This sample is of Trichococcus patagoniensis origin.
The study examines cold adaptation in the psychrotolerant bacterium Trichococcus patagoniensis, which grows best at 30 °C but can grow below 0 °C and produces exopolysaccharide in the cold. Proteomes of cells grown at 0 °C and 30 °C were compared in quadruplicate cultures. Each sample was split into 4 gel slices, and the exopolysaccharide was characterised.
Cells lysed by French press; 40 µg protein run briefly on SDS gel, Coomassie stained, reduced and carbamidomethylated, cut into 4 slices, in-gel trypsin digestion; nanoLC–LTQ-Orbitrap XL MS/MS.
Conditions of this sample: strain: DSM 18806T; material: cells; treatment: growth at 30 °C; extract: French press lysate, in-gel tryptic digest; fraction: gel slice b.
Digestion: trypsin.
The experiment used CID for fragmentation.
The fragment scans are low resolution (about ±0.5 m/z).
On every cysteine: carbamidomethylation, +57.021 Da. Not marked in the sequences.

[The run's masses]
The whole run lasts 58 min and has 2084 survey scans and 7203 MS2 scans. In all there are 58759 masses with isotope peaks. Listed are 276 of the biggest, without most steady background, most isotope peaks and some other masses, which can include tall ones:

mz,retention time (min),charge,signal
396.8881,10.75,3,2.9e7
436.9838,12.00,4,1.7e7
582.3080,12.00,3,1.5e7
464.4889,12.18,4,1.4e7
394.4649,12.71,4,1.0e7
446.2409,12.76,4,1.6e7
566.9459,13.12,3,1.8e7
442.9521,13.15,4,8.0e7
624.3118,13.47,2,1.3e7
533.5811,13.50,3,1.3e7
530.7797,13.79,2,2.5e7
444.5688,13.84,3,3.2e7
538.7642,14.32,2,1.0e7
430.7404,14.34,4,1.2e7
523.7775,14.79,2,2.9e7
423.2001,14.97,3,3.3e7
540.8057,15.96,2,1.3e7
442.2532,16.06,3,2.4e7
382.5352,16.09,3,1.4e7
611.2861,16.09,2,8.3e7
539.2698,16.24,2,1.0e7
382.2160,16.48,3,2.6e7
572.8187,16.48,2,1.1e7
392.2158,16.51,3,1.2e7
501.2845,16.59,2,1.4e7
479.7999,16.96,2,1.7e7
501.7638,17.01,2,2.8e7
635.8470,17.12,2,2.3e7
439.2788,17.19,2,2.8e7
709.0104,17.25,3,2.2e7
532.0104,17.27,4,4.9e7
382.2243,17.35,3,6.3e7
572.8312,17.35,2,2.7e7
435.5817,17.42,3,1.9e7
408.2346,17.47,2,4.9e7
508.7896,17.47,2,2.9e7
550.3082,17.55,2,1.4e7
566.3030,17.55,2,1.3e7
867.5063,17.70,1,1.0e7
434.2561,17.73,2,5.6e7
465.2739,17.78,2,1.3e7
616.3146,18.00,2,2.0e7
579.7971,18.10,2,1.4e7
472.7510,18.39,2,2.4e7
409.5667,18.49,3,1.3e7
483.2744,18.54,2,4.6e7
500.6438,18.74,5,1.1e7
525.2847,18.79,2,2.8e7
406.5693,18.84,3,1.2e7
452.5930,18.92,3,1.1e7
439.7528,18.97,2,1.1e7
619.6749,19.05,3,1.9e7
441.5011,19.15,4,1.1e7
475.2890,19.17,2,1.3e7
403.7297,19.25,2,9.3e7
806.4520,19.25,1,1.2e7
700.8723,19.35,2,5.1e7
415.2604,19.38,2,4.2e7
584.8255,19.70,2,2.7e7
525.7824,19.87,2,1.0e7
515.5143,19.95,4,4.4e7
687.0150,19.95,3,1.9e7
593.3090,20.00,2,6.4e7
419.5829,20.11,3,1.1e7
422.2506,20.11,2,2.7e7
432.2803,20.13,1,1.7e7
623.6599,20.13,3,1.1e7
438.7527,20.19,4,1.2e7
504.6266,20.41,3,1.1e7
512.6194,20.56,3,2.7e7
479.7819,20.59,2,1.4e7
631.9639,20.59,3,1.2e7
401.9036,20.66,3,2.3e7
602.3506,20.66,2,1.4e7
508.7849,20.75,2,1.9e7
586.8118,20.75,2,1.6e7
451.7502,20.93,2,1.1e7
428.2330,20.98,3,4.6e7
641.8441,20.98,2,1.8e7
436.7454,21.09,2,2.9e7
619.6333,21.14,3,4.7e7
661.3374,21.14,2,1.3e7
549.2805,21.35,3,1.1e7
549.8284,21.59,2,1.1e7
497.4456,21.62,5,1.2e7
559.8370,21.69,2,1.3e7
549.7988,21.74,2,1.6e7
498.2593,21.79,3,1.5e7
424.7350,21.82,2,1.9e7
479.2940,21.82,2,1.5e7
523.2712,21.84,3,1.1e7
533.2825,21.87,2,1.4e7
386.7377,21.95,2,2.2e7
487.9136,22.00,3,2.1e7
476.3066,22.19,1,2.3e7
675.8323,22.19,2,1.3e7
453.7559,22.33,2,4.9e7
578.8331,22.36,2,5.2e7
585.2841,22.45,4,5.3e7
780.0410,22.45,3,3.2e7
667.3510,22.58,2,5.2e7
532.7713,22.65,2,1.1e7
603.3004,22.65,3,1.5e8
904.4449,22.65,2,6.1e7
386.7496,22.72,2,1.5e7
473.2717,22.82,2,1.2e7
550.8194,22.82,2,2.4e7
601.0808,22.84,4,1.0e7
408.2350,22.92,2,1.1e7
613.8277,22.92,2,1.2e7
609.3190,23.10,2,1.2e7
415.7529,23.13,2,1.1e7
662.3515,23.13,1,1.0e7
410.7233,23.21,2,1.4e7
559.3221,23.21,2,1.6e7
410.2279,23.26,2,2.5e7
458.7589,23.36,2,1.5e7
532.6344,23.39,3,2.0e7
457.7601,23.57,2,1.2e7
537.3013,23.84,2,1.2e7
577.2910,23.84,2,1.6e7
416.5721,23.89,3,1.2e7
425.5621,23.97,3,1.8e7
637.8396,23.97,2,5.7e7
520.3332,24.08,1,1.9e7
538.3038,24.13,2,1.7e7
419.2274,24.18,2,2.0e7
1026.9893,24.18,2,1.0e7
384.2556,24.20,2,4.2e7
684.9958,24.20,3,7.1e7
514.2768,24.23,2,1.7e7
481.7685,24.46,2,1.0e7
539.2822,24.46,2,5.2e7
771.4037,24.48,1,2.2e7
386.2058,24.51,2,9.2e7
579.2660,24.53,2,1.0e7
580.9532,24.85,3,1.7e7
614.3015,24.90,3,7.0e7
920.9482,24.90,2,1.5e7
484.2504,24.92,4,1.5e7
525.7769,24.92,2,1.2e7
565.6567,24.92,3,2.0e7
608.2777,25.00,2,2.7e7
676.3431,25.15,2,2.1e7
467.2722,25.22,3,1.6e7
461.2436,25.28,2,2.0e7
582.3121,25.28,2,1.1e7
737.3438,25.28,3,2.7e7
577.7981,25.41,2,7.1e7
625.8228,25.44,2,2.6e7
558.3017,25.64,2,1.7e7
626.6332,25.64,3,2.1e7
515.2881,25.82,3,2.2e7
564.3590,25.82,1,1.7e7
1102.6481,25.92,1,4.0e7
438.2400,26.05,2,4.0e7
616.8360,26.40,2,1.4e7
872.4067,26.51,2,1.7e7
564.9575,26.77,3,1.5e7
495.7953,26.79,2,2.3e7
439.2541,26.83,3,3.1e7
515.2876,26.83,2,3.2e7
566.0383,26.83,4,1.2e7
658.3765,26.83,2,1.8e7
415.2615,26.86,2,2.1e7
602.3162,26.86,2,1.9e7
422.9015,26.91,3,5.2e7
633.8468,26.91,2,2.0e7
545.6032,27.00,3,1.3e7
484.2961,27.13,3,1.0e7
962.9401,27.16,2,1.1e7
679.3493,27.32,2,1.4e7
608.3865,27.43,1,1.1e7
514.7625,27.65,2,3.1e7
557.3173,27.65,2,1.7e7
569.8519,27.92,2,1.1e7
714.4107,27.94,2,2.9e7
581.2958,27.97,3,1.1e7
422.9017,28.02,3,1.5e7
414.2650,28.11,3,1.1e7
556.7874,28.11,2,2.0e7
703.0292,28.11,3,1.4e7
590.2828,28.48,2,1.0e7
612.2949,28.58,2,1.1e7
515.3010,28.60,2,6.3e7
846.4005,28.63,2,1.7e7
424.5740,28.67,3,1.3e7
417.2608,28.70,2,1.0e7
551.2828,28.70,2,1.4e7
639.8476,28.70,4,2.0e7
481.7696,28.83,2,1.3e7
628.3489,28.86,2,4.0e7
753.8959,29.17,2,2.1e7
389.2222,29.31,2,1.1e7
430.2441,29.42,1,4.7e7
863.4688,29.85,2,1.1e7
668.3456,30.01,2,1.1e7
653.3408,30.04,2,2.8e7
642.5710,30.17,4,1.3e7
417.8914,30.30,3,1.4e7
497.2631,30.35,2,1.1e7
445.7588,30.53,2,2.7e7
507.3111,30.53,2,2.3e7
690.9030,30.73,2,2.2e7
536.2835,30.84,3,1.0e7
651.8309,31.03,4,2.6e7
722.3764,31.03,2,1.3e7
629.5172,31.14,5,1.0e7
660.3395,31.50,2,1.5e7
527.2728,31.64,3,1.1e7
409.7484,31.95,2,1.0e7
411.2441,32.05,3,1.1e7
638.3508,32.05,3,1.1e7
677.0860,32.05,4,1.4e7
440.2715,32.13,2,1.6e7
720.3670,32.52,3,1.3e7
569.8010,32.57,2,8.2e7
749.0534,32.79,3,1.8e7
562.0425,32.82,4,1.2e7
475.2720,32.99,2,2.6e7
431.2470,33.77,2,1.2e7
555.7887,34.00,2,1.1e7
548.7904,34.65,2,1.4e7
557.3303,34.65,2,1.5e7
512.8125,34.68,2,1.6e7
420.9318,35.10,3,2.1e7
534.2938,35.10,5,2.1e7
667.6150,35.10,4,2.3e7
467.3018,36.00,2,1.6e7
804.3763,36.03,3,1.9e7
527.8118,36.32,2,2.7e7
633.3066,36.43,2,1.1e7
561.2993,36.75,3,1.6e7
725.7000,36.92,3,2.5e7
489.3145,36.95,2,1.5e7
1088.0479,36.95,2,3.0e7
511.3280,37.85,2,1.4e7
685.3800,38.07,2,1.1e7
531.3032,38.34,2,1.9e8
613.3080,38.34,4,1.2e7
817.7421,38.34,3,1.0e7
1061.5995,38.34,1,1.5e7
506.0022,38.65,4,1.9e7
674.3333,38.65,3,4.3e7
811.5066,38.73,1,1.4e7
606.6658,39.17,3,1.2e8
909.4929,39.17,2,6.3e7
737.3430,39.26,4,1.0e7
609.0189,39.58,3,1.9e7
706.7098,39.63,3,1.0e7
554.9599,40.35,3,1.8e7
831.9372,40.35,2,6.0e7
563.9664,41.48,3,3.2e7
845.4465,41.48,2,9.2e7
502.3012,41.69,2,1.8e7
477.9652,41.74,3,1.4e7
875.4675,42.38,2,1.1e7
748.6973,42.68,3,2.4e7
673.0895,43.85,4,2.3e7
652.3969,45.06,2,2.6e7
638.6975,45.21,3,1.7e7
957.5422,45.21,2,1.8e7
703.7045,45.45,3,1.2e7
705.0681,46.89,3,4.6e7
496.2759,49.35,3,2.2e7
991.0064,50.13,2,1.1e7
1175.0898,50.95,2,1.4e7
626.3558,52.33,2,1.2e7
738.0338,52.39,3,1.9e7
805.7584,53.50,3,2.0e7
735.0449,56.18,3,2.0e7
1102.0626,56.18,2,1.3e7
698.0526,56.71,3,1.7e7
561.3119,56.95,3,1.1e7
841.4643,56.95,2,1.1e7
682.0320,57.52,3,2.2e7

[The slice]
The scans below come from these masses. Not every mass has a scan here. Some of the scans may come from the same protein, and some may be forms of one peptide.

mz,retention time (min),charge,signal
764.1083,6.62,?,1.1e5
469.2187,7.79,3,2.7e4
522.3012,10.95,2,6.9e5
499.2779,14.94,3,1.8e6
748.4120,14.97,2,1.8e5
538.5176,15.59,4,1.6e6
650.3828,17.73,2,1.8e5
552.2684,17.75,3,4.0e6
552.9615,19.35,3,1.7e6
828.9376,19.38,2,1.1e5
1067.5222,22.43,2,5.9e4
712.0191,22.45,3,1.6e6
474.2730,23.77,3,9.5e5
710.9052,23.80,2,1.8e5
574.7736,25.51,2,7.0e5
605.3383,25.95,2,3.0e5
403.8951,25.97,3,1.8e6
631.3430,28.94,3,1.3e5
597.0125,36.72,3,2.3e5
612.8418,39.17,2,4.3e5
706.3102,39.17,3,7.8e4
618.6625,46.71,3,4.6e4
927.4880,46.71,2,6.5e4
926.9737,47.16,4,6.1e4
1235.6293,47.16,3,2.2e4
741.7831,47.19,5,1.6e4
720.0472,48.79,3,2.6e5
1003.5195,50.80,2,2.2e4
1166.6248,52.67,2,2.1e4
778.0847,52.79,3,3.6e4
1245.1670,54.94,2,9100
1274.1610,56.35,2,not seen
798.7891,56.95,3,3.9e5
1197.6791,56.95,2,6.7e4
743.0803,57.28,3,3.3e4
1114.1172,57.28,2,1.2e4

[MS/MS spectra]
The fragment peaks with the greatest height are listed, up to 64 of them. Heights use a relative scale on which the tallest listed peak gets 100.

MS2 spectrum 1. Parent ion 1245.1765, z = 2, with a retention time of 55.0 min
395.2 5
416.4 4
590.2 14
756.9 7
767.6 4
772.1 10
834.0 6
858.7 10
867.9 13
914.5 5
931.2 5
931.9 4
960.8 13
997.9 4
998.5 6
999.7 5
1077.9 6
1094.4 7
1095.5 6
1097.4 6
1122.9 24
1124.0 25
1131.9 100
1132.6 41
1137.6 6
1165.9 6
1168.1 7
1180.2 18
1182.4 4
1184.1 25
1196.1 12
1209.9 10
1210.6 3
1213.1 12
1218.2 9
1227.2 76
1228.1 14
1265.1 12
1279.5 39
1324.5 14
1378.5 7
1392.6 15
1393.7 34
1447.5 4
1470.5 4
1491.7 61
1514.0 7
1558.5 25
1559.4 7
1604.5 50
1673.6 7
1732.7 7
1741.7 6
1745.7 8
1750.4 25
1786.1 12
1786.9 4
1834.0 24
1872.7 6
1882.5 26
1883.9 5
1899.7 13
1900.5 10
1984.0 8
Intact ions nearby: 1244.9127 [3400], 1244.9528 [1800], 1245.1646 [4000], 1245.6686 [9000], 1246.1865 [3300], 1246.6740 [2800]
Fragment matches: 1131.9 y21++; 1491.7 y13; 1604.5 y14; 1279.5 y11; 1558.5 b15; 1122.9 y21-H2O++; 1834.0 y16; 1392.6 y12; 590.2 y5; 1324.5 b13; 960.8 y17++; 1559.4 b15 iso1; 1732.7 y15; 1378.5 b14-NH3; 1094.4 y9; 1673.6 b16; 998.5 b10; 1097.4 b11; 1095.5 y9 iso1; 914.5 y8-NH3; 931.2 y8; 999.7 b10 iso1; 395.2 b4; 1210.6 b12
Match: LIPASSSTQIVLNAYDLLQATDR
Conf.: firm

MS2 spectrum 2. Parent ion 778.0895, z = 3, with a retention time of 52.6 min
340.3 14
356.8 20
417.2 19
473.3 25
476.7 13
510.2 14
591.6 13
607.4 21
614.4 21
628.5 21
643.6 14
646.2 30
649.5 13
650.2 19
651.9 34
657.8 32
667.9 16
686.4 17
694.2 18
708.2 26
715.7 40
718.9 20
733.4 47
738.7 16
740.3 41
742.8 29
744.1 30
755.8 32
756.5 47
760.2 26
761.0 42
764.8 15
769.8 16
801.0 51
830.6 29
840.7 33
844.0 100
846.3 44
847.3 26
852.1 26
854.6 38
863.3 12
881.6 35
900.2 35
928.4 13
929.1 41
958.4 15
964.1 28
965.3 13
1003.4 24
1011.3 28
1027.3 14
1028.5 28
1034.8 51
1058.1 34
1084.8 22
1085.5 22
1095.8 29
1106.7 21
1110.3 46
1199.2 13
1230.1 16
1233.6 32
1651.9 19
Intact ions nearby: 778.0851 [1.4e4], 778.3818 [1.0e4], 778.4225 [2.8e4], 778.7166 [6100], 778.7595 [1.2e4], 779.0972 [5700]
Fragment matches: 844.0 b16++; 733.4 y7; 846.3 y8; 929.1 b18++; 744.1 b14++ or y14++; 646.2 y6; 847.3 y8 iso1; 473.3 y9++; 694.2 b13++; 958.4 b9; 928.4 y9-NH3; 863.3 b17-H2O++
Match: VSGITNLCLNSIDVLSGLETVK
Conf.: good

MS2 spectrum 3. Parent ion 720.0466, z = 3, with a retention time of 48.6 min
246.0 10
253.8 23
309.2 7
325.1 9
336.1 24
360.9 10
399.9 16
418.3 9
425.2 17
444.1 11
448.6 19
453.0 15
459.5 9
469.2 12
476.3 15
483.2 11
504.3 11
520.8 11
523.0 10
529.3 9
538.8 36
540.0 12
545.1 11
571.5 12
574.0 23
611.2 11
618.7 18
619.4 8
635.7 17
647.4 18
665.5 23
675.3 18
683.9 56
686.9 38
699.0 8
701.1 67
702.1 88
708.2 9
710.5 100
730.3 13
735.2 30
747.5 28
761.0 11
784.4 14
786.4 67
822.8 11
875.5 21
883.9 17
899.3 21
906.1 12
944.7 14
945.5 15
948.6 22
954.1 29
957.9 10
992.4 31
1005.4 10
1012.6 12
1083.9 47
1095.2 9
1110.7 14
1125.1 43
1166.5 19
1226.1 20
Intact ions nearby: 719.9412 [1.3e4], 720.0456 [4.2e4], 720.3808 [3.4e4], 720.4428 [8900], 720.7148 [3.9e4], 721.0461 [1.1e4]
Fragment matches: none
Match: none found

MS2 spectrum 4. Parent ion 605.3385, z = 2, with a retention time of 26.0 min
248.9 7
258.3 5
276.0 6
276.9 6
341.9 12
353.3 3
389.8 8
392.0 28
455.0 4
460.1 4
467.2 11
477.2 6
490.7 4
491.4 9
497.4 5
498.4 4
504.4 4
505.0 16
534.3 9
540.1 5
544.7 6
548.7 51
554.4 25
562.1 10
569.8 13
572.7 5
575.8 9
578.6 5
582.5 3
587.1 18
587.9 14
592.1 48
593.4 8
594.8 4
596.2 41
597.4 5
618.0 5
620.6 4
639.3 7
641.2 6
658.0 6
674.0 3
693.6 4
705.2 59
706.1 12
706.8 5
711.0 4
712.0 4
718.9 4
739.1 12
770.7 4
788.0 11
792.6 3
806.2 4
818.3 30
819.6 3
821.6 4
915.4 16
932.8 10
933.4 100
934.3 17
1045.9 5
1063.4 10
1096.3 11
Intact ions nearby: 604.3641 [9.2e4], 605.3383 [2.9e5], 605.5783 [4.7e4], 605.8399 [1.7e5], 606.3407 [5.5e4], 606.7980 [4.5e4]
Fragment matches: 933.4 y8; 705.2 y6; 548.7 y9++; 592.1 y5; 596.2 p-H2O++; 818.3 y7; 392.0 b3; 505.0 b4; 915.4 y8-H2O; 706.1 y6 iso1; 467.2 y8++; 1096.3 y9; 1063.4 b9; 248.9 a2; 276.9 b2; 276.0 y2; 806.2 b7
Match: IYDLLTSKEK
Conf.: firm

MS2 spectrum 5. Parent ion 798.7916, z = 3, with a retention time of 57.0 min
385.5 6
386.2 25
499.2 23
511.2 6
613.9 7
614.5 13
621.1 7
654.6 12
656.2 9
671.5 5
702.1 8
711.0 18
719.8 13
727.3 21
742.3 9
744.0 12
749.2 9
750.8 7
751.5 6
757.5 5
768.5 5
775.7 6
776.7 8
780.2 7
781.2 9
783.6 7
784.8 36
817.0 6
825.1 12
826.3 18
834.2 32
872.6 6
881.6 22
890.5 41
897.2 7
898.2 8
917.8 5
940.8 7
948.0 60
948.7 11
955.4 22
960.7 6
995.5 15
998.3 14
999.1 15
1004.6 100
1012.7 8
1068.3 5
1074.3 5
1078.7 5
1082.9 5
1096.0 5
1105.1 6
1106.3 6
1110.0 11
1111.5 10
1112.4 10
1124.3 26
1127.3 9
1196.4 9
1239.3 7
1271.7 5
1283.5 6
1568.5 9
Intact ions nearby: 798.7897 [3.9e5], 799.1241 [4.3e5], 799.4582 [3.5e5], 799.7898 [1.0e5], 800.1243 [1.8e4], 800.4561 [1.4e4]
Fragment matches: 1004.6 b18++; 890.5 b16++; 784.8 b14++; 834.2 b15++; 1124.3 b21++ or y21-H2O++; 386.2 y4; 499.2 y5; 955.4 y9; 727.3 y7; 826.3 y8; 998.3 b9; 948.7 b17++; 1111.5 b10; 749.2 y14++; 656.2 b6; 1012.7 y19++; 897.2 b8; 1283.5 y12; 775.7 b14-H2O++
Match: EQLLTAIQTLQSLEVIDLPAAK
Conf.: firm

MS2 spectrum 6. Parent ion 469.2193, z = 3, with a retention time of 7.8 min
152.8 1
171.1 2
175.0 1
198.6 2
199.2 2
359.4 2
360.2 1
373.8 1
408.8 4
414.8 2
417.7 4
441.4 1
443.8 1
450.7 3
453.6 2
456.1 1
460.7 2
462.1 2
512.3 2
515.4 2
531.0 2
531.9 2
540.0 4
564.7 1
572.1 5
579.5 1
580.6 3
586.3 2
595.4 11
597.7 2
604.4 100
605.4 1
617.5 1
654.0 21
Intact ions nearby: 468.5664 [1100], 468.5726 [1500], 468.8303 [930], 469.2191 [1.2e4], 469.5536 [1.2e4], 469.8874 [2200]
Fragment matches: 604.4 y10++; 654.0 y11++; 595.4 y10-H2O++; 572.1 b5; 417.7 y7++; 408.8 y7-H2O++; 171.1 a2
Match: VVEEDEKDTGER
Conf.: firm

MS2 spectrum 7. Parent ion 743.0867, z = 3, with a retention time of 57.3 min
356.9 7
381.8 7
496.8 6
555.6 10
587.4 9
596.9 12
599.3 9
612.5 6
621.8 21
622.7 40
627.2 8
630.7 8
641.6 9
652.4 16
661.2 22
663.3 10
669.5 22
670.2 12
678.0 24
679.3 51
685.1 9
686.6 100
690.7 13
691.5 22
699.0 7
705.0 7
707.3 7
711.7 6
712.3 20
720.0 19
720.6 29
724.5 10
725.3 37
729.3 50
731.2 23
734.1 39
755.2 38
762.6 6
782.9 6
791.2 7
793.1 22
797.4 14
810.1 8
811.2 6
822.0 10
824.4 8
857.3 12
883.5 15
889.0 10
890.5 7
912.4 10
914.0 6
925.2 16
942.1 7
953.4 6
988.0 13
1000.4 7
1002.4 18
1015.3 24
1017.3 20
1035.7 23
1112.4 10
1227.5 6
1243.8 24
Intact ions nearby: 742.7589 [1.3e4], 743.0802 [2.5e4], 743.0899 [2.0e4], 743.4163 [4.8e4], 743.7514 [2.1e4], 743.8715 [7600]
Fragment matches: 679.3 y14-H2O++; 755.2 b7; 669.5 b13++; 988.0 y19++; 663.3 y7; 724.5 b14-H2O++; 824.4 a8; 381.8 y8++; 890.5 y9; 782.9 b15++; 953.4 b9; 762.6 y8; 914.0 y18++
Match: GVPFIQIPTSLLAQVDSSIGGK
Conf.: good

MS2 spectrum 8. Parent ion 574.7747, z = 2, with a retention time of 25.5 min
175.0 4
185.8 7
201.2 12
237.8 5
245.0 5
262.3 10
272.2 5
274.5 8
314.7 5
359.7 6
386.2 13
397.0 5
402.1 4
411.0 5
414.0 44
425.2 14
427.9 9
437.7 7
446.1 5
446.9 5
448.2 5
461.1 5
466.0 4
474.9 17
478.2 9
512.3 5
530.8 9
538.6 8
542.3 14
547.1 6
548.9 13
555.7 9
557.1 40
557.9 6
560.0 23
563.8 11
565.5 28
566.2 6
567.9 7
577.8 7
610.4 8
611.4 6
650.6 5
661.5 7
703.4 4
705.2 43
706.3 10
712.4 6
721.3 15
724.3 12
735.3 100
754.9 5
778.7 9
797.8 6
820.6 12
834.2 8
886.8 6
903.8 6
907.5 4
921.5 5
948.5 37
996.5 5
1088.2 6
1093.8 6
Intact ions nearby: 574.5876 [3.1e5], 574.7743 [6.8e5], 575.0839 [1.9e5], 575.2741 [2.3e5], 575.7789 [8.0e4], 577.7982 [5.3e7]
Fragment matches: 735.3 y5; 414.0 b4; 948.5 y7; 565.5 p-H2O++; 474.9 y7++; 425.2 y3; 386.2 a4; 201.2 b2; 724.3 b6; 262.3 y2; 245.0 y2-NH3; 175.0 y1
Match: AENVYFYSR
Conf.: firm

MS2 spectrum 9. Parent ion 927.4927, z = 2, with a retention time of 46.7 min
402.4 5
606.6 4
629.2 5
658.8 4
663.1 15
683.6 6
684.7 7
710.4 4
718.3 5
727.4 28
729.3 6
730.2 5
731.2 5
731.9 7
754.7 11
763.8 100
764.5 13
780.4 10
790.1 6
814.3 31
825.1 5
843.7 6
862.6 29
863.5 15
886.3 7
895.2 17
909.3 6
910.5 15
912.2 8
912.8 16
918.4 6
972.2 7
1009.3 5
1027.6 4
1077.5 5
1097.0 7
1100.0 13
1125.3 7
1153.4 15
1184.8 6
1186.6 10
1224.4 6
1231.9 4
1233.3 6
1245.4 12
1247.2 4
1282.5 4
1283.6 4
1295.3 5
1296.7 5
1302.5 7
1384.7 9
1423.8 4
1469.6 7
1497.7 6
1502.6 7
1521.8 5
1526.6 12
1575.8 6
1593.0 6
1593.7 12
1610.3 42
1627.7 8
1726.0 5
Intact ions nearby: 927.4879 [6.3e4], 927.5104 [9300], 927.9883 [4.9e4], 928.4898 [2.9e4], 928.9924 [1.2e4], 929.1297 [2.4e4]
Fragment matches: 763.8 y13++; 814.3 y14++; 1153.4 y10; 910.5 b8-H2O; 1526.6 y13; 1593.7 b14-NH3; 1627.7 y14; 1469.6 a13; 1497.7 b13; 918.4 p-H2O++; 909.3 y8-NH3; 1282.5 y11
Match: LITPFENITAM(+15.99)YSLPK
Conf.: firm

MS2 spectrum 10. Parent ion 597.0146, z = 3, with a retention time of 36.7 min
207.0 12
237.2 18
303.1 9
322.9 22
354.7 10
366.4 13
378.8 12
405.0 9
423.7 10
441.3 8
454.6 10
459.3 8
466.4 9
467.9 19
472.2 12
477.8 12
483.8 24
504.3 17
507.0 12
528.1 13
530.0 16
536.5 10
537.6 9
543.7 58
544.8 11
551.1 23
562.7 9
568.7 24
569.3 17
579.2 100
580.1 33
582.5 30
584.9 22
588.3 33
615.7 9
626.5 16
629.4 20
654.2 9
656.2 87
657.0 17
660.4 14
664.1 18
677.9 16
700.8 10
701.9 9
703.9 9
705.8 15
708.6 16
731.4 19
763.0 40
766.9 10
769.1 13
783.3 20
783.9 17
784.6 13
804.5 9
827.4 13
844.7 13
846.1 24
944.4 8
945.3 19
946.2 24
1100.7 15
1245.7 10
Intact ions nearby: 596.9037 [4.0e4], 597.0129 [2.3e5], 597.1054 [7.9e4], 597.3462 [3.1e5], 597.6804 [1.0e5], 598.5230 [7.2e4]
Fragment matches: 656.2 y12++; 543.7 y10++; 763.0 y14++; 504.3 y4; 705.8 y13++; 844.7 y15++; 466.4 y8++
Match: TYNVIIPGKSLVELSR
Conf.: fair

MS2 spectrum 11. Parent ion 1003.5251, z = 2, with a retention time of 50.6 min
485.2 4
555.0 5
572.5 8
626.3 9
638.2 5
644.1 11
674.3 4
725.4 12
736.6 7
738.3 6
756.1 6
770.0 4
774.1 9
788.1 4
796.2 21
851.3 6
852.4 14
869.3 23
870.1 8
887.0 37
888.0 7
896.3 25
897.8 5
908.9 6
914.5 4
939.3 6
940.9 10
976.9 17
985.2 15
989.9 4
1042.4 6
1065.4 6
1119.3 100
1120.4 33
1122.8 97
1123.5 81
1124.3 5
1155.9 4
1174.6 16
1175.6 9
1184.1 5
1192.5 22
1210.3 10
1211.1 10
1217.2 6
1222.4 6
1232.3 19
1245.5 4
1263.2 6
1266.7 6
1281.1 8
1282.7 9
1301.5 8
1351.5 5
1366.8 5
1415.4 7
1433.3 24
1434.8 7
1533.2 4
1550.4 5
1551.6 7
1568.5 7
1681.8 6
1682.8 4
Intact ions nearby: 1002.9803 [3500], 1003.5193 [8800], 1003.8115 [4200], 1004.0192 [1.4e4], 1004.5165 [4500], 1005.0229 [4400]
Fragment matches: 1119.3 y10; 887.0 b9; 1120.4 y10 iso1; 896.3 y17++; 1433.3 y13; 869.3 b9-H2O; 1192.5 b12-H2O; 796.2 y7; 1232.3 y11; 1210.3 b12; 774.1 b8; 1301.5 y12-H2O; 1415.4 y13-H2O; 888.0 b9 iso1; 1551.6 b16-NH3; 1568.5 b16; 756.1 b8-H2O; 555.0 b6-H2O; 1550.4 b16-H2O; 1351.5 b14-NH3; 638.2 y5
Match: DVTGTVNSLPLIASSIMCK
Conf.: firm

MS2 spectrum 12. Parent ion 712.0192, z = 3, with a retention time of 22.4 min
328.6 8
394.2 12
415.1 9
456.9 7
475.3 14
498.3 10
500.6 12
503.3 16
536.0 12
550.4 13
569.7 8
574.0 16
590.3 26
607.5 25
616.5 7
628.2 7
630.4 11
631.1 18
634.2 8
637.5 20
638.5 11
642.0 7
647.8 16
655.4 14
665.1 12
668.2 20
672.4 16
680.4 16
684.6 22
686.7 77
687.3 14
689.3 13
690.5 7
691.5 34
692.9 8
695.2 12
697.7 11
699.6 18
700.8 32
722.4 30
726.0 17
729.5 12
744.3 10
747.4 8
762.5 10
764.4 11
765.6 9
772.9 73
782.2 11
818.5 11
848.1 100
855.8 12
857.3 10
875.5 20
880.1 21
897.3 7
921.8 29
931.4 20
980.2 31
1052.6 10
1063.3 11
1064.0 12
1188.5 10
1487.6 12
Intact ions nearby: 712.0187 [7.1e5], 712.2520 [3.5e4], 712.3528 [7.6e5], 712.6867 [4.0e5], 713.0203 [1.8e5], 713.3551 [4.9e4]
Fragment matches: 686.7 b14++; 772.9 b16++; 691.5 y6; 980.2 b20++; 722.4 b15++; 590.3 y5; 931.4 b19++; 875.5 y8; 503.3 y4; 630.4 b13++; 1063.3 b11; 762.5 y7
Match: SMGVTAEKDSGPVLATSNDVR
Conf.: firm

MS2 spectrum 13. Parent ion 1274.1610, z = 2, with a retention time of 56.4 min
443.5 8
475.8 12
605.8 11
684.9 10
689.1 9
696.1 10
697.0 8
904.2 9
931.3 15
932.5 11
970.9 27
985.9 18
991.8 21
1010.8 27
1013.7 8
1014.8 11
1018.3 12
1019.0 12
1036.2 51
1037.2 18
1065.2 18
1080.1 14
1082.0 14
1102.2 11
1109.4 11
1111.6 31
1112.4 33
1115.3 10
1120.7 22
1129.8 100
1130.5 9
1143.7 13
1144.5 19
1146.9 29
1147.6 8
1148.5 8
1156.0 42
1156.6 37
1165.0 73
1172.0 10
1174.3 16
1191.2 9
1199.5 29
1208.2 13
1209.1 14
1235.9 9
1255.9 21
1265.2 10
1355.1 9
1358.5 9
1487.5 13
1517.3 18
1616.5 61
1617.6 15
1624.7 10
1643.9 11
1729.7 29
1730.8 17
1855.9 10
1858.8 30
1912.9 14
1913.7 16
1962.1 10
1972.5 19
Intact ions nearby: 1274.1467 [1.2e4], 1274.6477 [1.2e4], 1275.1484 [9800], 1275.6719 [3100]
Fragment matches: 1129.8 b20++; 1165.0 b21++ or y21-H2O++; 1616.5 b15; 1036.2 b19++; 1858.8 b17; 1729.7 b16; 1144.5 y10; 1517.3 b14; 1730.8 b16 iso1; 1174.3 b11; 931.3 y8; 1617.6 b15 iso1; 1912.9 y17; 1487.5 y13; 475.8 y4; 932.5 y8 iso1; 1855.9 y16; 1265.2 p-H2O++; 689.1 y6; 904.2 b9
Match: ISTFSVGPDRNQTNVLENVWASI
Conf.: good

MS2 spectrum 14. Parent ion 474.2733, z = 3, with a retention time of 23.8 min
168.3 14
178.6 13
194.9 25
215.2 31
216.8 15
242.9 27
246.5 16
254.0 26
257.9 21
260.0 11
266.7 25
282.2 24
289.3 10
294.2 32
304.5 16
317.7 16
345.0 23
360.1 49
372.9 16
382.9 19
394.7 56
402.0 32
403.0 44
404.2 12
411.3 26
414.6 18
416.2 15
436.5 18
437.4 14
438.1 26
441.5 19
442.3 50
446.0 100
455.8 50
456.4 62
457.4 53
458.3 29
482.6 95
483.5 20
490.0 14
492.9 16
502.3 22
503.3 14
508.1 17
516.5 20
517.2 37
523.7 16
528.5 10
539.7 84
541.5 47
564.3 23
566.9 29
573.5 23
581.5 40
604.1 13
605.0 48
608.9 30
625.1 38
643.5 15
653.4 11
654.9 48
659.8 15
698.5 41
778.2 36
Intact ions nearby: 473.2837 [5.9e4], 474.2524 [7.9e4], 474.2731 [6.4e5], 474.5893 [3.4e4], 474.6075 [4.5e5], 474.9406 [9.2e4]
Fragment matches: 482.6 y8++; 539.7 y9++; 581.5 b10++; 215.2 b2; 502.3 y4; 643.5 b6; 604.1 y10++; 260.0 y2
Match: ITKDGKEFEILK
Conf.: firm

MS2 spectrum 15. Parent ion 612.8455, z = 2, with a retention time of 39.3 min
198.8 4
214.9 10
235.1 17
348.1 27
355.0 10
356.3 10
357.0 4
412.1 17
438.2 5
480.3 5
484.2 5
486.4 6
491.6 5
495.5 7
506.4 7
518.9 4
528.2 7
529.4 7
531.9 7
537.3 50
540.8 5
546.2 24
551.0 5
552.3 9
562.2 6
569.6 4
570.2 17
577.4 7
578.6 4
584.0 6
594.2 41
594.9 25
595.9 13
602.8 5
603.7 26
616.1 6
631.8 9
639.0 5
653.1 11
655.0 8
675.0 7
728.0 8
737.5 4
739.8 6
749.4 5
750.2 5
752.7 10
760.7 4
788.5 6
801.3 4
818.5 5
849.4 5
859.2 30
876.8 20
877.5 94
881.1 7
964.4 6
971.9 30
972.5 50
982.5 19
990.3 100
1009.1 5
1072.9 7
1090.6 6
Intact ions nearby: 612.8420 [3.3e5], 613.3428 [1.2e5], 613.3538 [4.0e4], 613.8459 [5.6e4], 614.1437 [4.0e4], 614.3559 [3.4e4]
Fragment matches: 990.3 b9; 877.5 b8; 972.5 b9-H2O; 348.1 y3; 603.7 p-H2O++; 546.2 b10++; 982.5 y9; 570.2 b5; 235.1 y2; 214.9 a2; 552.3 b5-H2O; 964.4 y9-H2O; 849.4 a8; 491.6 y9++
Match: EITLIHGIITD
Conf.: firm

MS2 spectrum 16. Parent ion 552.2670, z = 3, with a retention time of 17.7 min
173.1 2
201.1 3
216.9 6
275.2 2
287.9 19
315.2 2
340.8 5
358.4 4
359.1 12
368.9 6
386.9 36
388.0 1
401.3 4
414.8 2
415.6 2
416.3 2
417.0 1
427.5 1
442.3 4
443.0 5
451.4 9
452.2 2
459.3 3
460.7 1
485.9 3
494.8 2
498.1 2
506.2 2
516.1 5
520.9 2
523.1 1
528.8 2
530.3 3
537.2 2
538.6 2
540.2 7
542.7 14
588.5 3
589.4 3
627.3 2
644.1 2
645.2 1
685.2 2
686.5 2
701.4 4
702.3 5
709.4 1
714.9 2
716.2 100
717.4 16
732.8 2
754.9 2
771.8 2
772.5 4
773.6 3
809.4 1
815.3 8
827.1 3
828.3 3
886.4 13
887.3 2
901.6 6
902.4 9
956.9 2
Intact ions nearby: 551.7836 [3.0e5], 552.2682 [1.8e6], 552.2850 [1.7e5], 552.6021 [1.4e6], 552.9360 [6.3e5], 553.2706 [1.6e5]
Fragment matches: 530.3 y4
Match: IEENERIIQNMEH
Conf.: speculative
Competing matches: LIDTASMYGNEAGVGR via the M+1 peak (speculative)
Different peptides fit this precursor.

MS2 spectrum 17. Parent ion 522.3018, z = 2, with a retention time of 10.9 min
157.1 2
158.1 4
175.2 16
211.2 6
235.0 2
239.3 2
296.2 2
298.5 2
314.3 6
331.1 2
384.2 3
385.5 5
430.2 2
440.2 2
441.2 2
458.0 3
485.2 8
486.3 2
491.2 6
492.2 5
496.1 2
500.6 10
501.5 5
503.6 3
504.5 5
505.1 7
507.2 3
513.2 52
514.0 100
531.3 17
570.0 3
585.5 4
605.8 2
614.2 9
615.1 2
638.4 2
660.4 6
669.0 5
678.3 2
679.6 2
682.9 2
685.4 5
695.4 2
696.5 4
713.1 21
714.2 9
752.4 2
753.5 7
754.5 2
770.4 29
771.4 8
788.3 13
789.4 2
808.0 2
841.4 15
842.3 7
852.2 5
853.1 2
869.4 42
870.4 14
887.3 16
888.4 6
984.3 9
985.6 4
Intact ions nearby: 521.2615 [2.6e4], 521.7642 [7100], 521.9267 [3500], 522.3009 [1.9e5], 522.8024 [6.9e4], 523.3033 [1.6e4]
Fragment matches: 514.0 p-NH3++; 869.4 b8; 770.4 b7; 713.1 b6; 531.3 y5; 887.3 y8; 175.2 y1; 841.4 a8; 870.4 b8 iso1; 788.3 y7; 614.2 b5; 714.2 b6 iso1; 485.2 a4; 888.4 y8 iso1; 384.2 b3; 789.4 y7 iso1; 331.1 y3; 496.1 b4-NH3; 430.2 y4; 157.1 y1-H2O; 615.1 b5 iso1
Match: RVQETVGVR
Conf.: firm

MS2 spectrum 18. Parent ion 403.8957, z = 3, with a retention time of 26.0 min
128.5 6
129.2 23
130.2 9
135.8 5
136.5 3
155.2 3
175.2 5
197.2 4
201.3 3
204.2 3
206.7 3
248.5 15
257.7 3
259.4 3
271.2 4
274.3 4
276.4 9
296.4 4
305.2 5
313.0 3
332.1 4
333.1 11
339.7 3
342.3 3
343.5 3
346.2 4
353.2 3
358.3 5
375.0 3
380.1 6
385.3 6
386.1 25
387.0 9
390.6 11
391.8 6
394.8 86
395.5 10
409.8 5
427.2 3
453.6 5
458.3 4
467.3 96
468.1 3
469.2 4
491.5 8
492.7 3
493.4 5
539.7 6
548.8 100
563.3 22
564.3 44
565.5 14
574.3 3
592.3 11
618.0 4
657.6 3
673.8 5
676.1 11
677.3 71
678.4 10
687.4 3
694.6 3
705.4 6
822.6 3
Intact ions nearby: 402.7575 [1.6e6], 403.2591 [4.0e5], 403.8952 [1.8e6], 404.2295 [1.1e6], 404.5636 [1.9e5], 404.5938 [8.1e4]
The same neutral mass as scan 4, in a different charge state and at about the same time. Recurring here: that scan's y5, y6, y8++ and y9++.
Fragment matches: 548.8 y9++; 467.3 y8++; 394.8 b7-H2O++; 386.1 y3-H2O; 129.2 y1-H2O; 592.3 y5; 387.0 y3-H2O iso1; 491.5 y4; 705.4 y6; 409.8 y7++; 353.2 y6++
Match: IYDLLTSKEK
Conf.: firm

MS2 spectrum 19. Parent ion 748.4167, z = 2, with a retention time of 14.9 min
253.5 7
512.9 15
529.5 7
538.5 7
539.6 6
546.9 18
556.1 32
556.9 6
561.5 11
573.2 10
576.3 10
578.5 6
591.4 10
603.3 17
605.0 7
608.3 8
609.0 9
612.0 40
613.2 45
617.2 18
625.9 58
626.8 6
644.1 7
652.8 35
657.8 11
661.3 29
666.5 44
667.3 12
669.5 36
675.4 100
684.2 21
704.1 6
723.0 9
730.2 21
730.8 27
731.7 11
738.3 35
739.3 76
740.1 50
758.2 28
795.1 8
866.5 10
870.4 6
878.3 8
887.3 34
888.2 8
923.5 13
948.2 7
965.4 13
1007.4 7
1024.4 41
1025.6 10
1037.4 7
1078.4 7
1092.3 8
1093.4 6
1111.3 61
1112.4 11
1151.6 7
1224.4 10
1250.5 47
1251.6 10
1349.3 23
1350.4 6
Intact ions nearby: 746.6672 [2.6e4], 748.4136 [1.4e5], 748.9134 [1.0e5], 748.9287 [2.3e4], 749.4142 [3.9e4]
Fragment matches: 675.4 b13++; 739.3 p-H2O++; 1111.3 y10; 625.9 b12++; 1250.5 b12; 613.2 y11++; 1024.4 y9; 669.5 y12++; 738.3 b7; 887.3 y8; 556.1 y10++ or y5-NH3; 758.2 y7; 684.2 y6-NH3; 512.9 y9++; 923.5 b9; 1112.4 y10 iso1; 1251.6 b12 iso1; 1224.4 y11; 576.3 b11++; 573.2 y5; 1025.6 y9 iso1; 609.0 b6; 795.1 b8; 888.2 y8 iso1; 1037.4 b10; 1007.4 y9-NH3; 870.4 y8-NH3
Match: ASLLSHEGKNNVVK
Conf.: firm

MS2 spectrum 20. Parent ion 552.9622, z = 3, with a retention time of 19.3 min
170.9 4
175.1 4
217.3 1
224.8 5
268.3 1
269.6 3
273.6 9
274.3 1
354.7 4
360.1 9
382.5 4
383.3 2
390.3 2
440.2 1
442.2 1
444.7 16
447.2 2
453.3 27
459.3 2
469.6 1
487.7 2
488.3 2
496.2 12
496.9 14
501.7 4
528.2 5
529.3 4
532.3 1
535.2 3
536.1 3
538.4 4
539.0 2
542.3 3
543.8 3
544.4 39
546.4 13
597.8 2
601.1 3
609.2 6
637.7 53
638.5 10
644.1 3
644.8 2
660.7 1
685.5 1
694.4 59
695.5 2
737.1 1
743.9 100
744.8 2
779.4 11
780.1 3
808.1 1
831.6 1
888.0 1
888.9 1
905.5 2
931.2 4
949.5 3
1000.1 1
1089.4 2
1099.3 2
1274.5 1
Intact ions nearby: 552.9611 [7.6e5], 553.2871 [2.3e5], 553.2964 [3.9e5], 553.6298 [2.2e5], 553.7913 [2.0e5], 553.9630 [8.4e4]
Fragment matches: 743.9 y14++; 694.4 y13++; 637.7 y12++; 496.2 y14+++; 779.4 y15++; 360.1 y6++; 609.2 y11++; 501.7 y9++; 390.3 y3
Match: VAVIGQSGNLCPADKK
Conf.: firm

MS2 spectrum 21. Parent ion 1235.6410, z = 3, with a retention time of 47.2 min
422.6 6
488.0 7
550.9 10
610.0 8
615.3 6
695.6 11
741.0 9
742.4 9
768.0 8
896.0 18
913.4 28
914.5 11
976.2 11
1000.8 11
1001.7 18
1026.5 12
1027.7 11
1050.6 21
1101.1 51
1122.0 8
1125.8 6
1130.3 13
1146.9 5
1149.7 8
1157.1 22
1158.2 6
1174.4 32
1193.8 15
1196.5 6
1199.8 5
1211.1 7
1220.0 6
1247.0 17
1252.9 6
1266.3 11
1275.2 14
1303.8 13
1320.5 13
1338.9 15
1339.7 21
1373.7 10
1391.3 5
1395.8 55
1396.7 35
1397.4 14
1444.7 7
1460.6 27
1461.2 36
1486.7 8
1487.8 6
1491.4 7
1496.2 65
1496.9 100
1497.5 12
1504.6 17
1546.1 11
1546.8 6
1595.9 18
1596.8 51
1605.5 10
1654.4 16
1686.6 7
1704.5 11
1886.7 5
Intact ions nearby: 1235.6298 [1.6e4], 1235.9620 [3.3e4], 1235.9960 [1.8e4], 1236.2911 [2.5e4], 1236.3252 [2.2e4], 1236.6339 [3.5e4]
Fragment matches: 1496.2 y28++; 1395.8 y26++; 1101.1 y21++; 1596.8 y30++; 1461.2 y27++; 1174.4 y33+++; 913.4 y8; 1050.6 y20++; 1504.6 b14; 1247.0 b24++; 1338.9 y25++; 1320.5 b12; 1026.5 y9; 1704.5 y32++ or b16; 914.5 y8 iso1; 1000.8 y19++; 1546.1 y29++; 1605.5 b15; 1125.8 y10; 615.3 b6; 1391.3 b13
Match: LALTDTVAENEYALTVDDADASDVSVIPTVLKNNK
Conf.: good

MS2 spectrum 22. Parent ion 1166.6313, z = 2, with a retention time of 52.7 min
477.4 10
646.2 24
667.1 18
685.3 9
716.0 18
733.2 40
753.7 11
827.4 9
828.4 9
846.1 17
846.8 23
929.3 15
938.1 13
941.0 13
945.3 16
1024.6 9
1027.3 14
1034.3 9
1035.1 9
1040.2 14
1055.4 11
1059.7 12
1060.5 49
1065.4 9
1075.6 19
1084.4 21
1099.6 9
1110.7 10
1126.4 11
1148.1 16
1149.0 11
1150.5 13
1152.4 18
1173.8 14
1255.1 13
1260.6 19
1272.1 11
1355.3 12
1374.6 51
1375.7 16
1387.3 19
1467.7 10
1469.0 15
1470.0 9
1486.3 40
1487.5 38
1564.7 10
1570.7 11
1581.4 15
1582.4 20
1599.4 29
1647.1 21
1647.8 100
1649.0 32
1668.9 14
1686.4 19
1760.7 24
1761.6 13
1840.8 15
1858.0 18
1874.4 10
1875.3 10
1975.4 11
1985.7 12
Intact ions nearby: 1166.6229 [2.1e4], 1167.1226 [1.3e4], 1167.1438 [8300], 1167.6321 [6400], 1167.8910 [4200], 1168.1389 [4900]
Same neutral mass as scan 2, at another charge and at about the same time. Recurring here: that scan's y6, y7 and y8.
Fragment matches: 1647.8 y15; 1374.6 y13; 1060.5 y10; 1486.3 b14; 733.2 y7; 1760.7 y16; 646.2 y6; 1582.4 b15-NH3; 1387.3 b13; 1260.6 y12; 667.1 b7-H2O; 846.1 y8; 1375.7 y13 iso1; 945.3 y9; 1761.6 y16 iso1; 1985.7 b19; 1055.4 b10-NH3; 685.3 b7
Match: VSGITNLCLNSIDVLSGLETVK
Conf.: firm

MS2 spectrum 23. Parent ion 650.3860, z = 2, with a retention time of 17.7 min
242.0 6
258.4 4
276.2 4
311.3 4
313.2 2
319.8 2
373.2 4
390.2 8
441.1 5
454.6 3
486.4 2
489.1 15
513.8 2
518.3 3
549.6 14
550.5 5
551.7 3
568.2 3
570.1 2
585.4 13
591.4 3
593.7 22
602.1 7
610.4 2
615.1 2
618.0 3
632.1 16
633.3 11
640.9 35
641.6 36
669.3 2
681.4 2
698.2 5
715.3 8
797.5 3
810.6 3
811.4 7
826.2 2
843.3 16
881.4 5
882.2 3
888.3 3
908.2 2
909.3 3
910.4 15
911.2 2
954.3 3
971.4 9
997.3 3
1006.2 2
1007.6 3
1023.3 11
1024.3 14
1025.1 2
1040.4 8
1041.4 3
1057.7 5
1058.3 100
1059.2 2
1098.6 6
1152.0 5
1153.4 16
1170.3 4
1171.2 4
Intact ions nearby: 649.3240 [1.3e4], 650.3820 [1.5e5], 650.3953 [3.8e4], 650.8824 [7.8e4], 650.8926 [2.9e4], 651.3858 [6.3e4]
Fragment matches: 1058.3 y9; 641.6 p-H2O++; 593.7 y10++; 843.3 y7; 1153.4 b10; 489.1 y4; 910.4 b8; 1024.3 b9; 971.4 y8; 1040.4 y9-H2O; 715.3 y6; 390.2 y3; 602.1 y5; 811.4 b7; 242.0 b2; 276.2 y2; 954.3 y8-NH3; 1007.6 b9-NH3; 568.2 b5-NH3; 1059.2 y9 iso1; 681.4 b6-NH3; 826.2 y7-NH3; 911.2 b8 iso1
Match: IKSQQLLVNEK
Conf.: firm

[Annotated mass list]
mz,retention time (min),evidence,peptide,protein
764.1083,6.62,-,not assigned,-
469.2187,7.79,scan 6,VVEEDEKDTGER,aroB
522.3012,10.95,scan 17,RVQETVGVR,purA
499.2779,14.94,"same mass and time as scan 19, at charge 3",ASLLSHEGKNNVVK,Beta sliding clamp (A0A2T5IIJ4)
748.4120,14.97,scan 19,ASLLSHEGKNNVVK,Beta sliding clamp (A0A2T5IIJ4)
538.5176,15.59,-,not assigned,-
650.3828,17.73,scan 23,IKSQQLLVNEK,V/A-type H+-transporting ATPase subunit I (A0A2T5IRF8)
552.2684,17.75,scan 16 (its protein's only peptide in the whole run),IEENERIIQNMEH (only a guess),"GPH family glycoside/pentoside/hexuronide:cation symporter (A0A2T5INE8), if the peptide is right (rests on one peptide)"
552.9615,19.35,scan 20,VAVIGQSGNLCPADKK,Pyrimidine-nucleoside phosphorylase (A0A2T5IMU0)
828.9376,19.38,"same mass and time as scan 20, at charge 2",VAVIGQSGNLCPADKK,Pyrimidine-nucleoside phosphorylase (A0A2T5IMU0)
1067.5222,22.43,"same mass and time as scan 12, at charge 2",SMGVTAEKDSGPVLATSNDVR,Exopolysaccharide biosynthesis polyprenyl glycosylphosphotransferase (A0A2T5IMJ7)
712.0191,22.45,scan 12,SMGVTAEKDSGPVLATSNDVR,Exopolysaccharide biosynthesis polyprenyl glycosylphosphotransferase (A0A2T5IMJ7)
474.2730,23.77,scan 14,ITKDGKEFEILK,Exopolysaccharide biosynthesis polyprenyl glycosylphosphotransferase (A0A2T5IMJ7)
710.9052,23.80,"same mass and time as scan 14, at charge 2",ITKDGKEFEILK,Exopolysaccharide biosynthesis polyprenyl glycosylphosphotransferase (A0A2T5IMJ7)
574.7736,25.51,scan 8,AENVYFYSR,Beta sliding clamp (A0A2T5IIJ4)
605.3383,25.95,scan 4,IYDLLTSKEK,Exopolysaccharide biosynthesis polyprenyl glycosylphosphotransferase (A0A2T5IMJ7)
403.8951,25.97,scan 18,IYDLLTSKEK,Exopolysaccharide biosynthesis polyprenyl glycosylphosphotransferase (A0A2T5IMJ7)
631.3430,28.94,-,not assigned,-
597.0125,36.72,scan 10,TYNVIIPGKSLVELSR (uncertain),"Beta sliding clamp (A0A2T5IIJ4), if the peptide is right"
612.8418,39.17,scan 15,EITLIHGIITD,Pyrimidine-nucleoside phosphorylase (A0A2T5IMU0)
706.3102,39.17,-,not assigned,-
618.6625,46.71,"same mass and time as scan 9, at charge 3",LITPFENITAM(+15.99)YSLPK,V/A-type H+-transporting ATPase subunit I (A0A2T5IRF8)
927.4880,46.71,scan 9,LITPFENITAM(+15.99)YSLPK,V/A-type H+-transporting ATPase subunit I (A0A2T5IRF8)
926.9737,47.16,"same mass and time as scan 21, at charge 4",LALTDTVAENEYALTVDDADASDVSVIPTVLKNNK,V/A-type H+-transporting ATPase subunit I (A0A2T5IRF8)
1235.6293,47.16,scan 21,LALTDTVAENEYALTVDDADASDVSVIPTVLKNNK,V/A-type H+-transporting ATPase subunit I (A0A2T5IRF8)
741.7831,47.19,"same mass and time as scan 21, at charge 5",LALTDTVAENEYALTVDDADASDVSVIPTVLKNNK,V/A-type H+-transporting ATPase subunit I (A0A2T5IRF8)
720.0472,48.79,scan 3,not assigned,-
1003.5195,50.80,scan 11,DVTGTVNSLPLIASSIMCK,Pyrimidine-nucleoside phosphorylase (A0A2T5IMU0)
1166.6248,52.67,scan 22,VSGITNLCLNSIDVLSGLETVK,purA
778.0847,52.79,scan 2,VSGITNLCLNSIDVLSGLETVK,purA
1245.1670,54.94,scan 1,LIPASSSTQIVLNAYDLLQATDR,Beta sliding clamp (A0A2T5IIJ4)
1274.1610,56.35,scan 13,ISTFSVGPDRNQTNVLENVWASI,purA
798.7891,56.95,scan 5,EQLLTAIQTLQSLEVIDLPAAK,V/A-type H+-transporting ATPase subunit I (A0A2T5IRF8)
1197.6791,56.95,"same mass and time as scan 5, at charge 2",EQLLTAIQTLQSLEVIDLPAAK,V/A-type H+-transporting ATPase subunit I (A0A2T5IRF8)
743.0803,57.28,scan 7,GVPFIQIPTSLLAQVDSSIGGK,aroB
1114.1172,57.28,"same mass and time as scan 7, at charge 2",GVPFIQIPTSLLAQVDSSIGGK,aroB

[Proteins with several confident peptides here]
- Scans 1, 8 and 19: 3 peptides of Beta sliding clamp (C8U37_11353, A0A2T5IIJ4). These scans cover residues 236-244 and 256-292 of its 383 residues. Scan 10 may belong here too.
- Scans 2, 13, 17 and 22: 3 peptides of Adenylosuccinate synthetase (purA, A0A2T5IIK2). These scans cover residues 7-28 and 87-118 of its 118 residues.
- Scans 4, 12, 14 and 18: 3 peptides of Exopolysaccharide biosynthesis polyprenyl glycosylphosphotransferase (C8U37_106172, A0A2T5IMJ7). These scans cover residues 203-212, 295-306 and 309-329 of its 464 residues.
- Scans 5, 9, 21 and 23: 4 peptides of V/A-type H+-transporting ATPase subunit I (C8U37_101249, A0A2T5IRF8). These scans cover residues 19-40, 279-289 and 308-358 of its 654 residues.
- Scans 6 and 7: 2 peptides of 3-dehydroquinate synthase (aroB, A0A2T5IN18). These scans cover residues 122-143 and 228-239 of its 357 residues.
- Scans 11, 15 and 20: 3 peptides of Pyrimidine-nucleoside phosphorylase (C8U37_10519, A0A2T5IMU0). These scans cover residues 148-163, 169-187 and 423-433 of its 433 residues.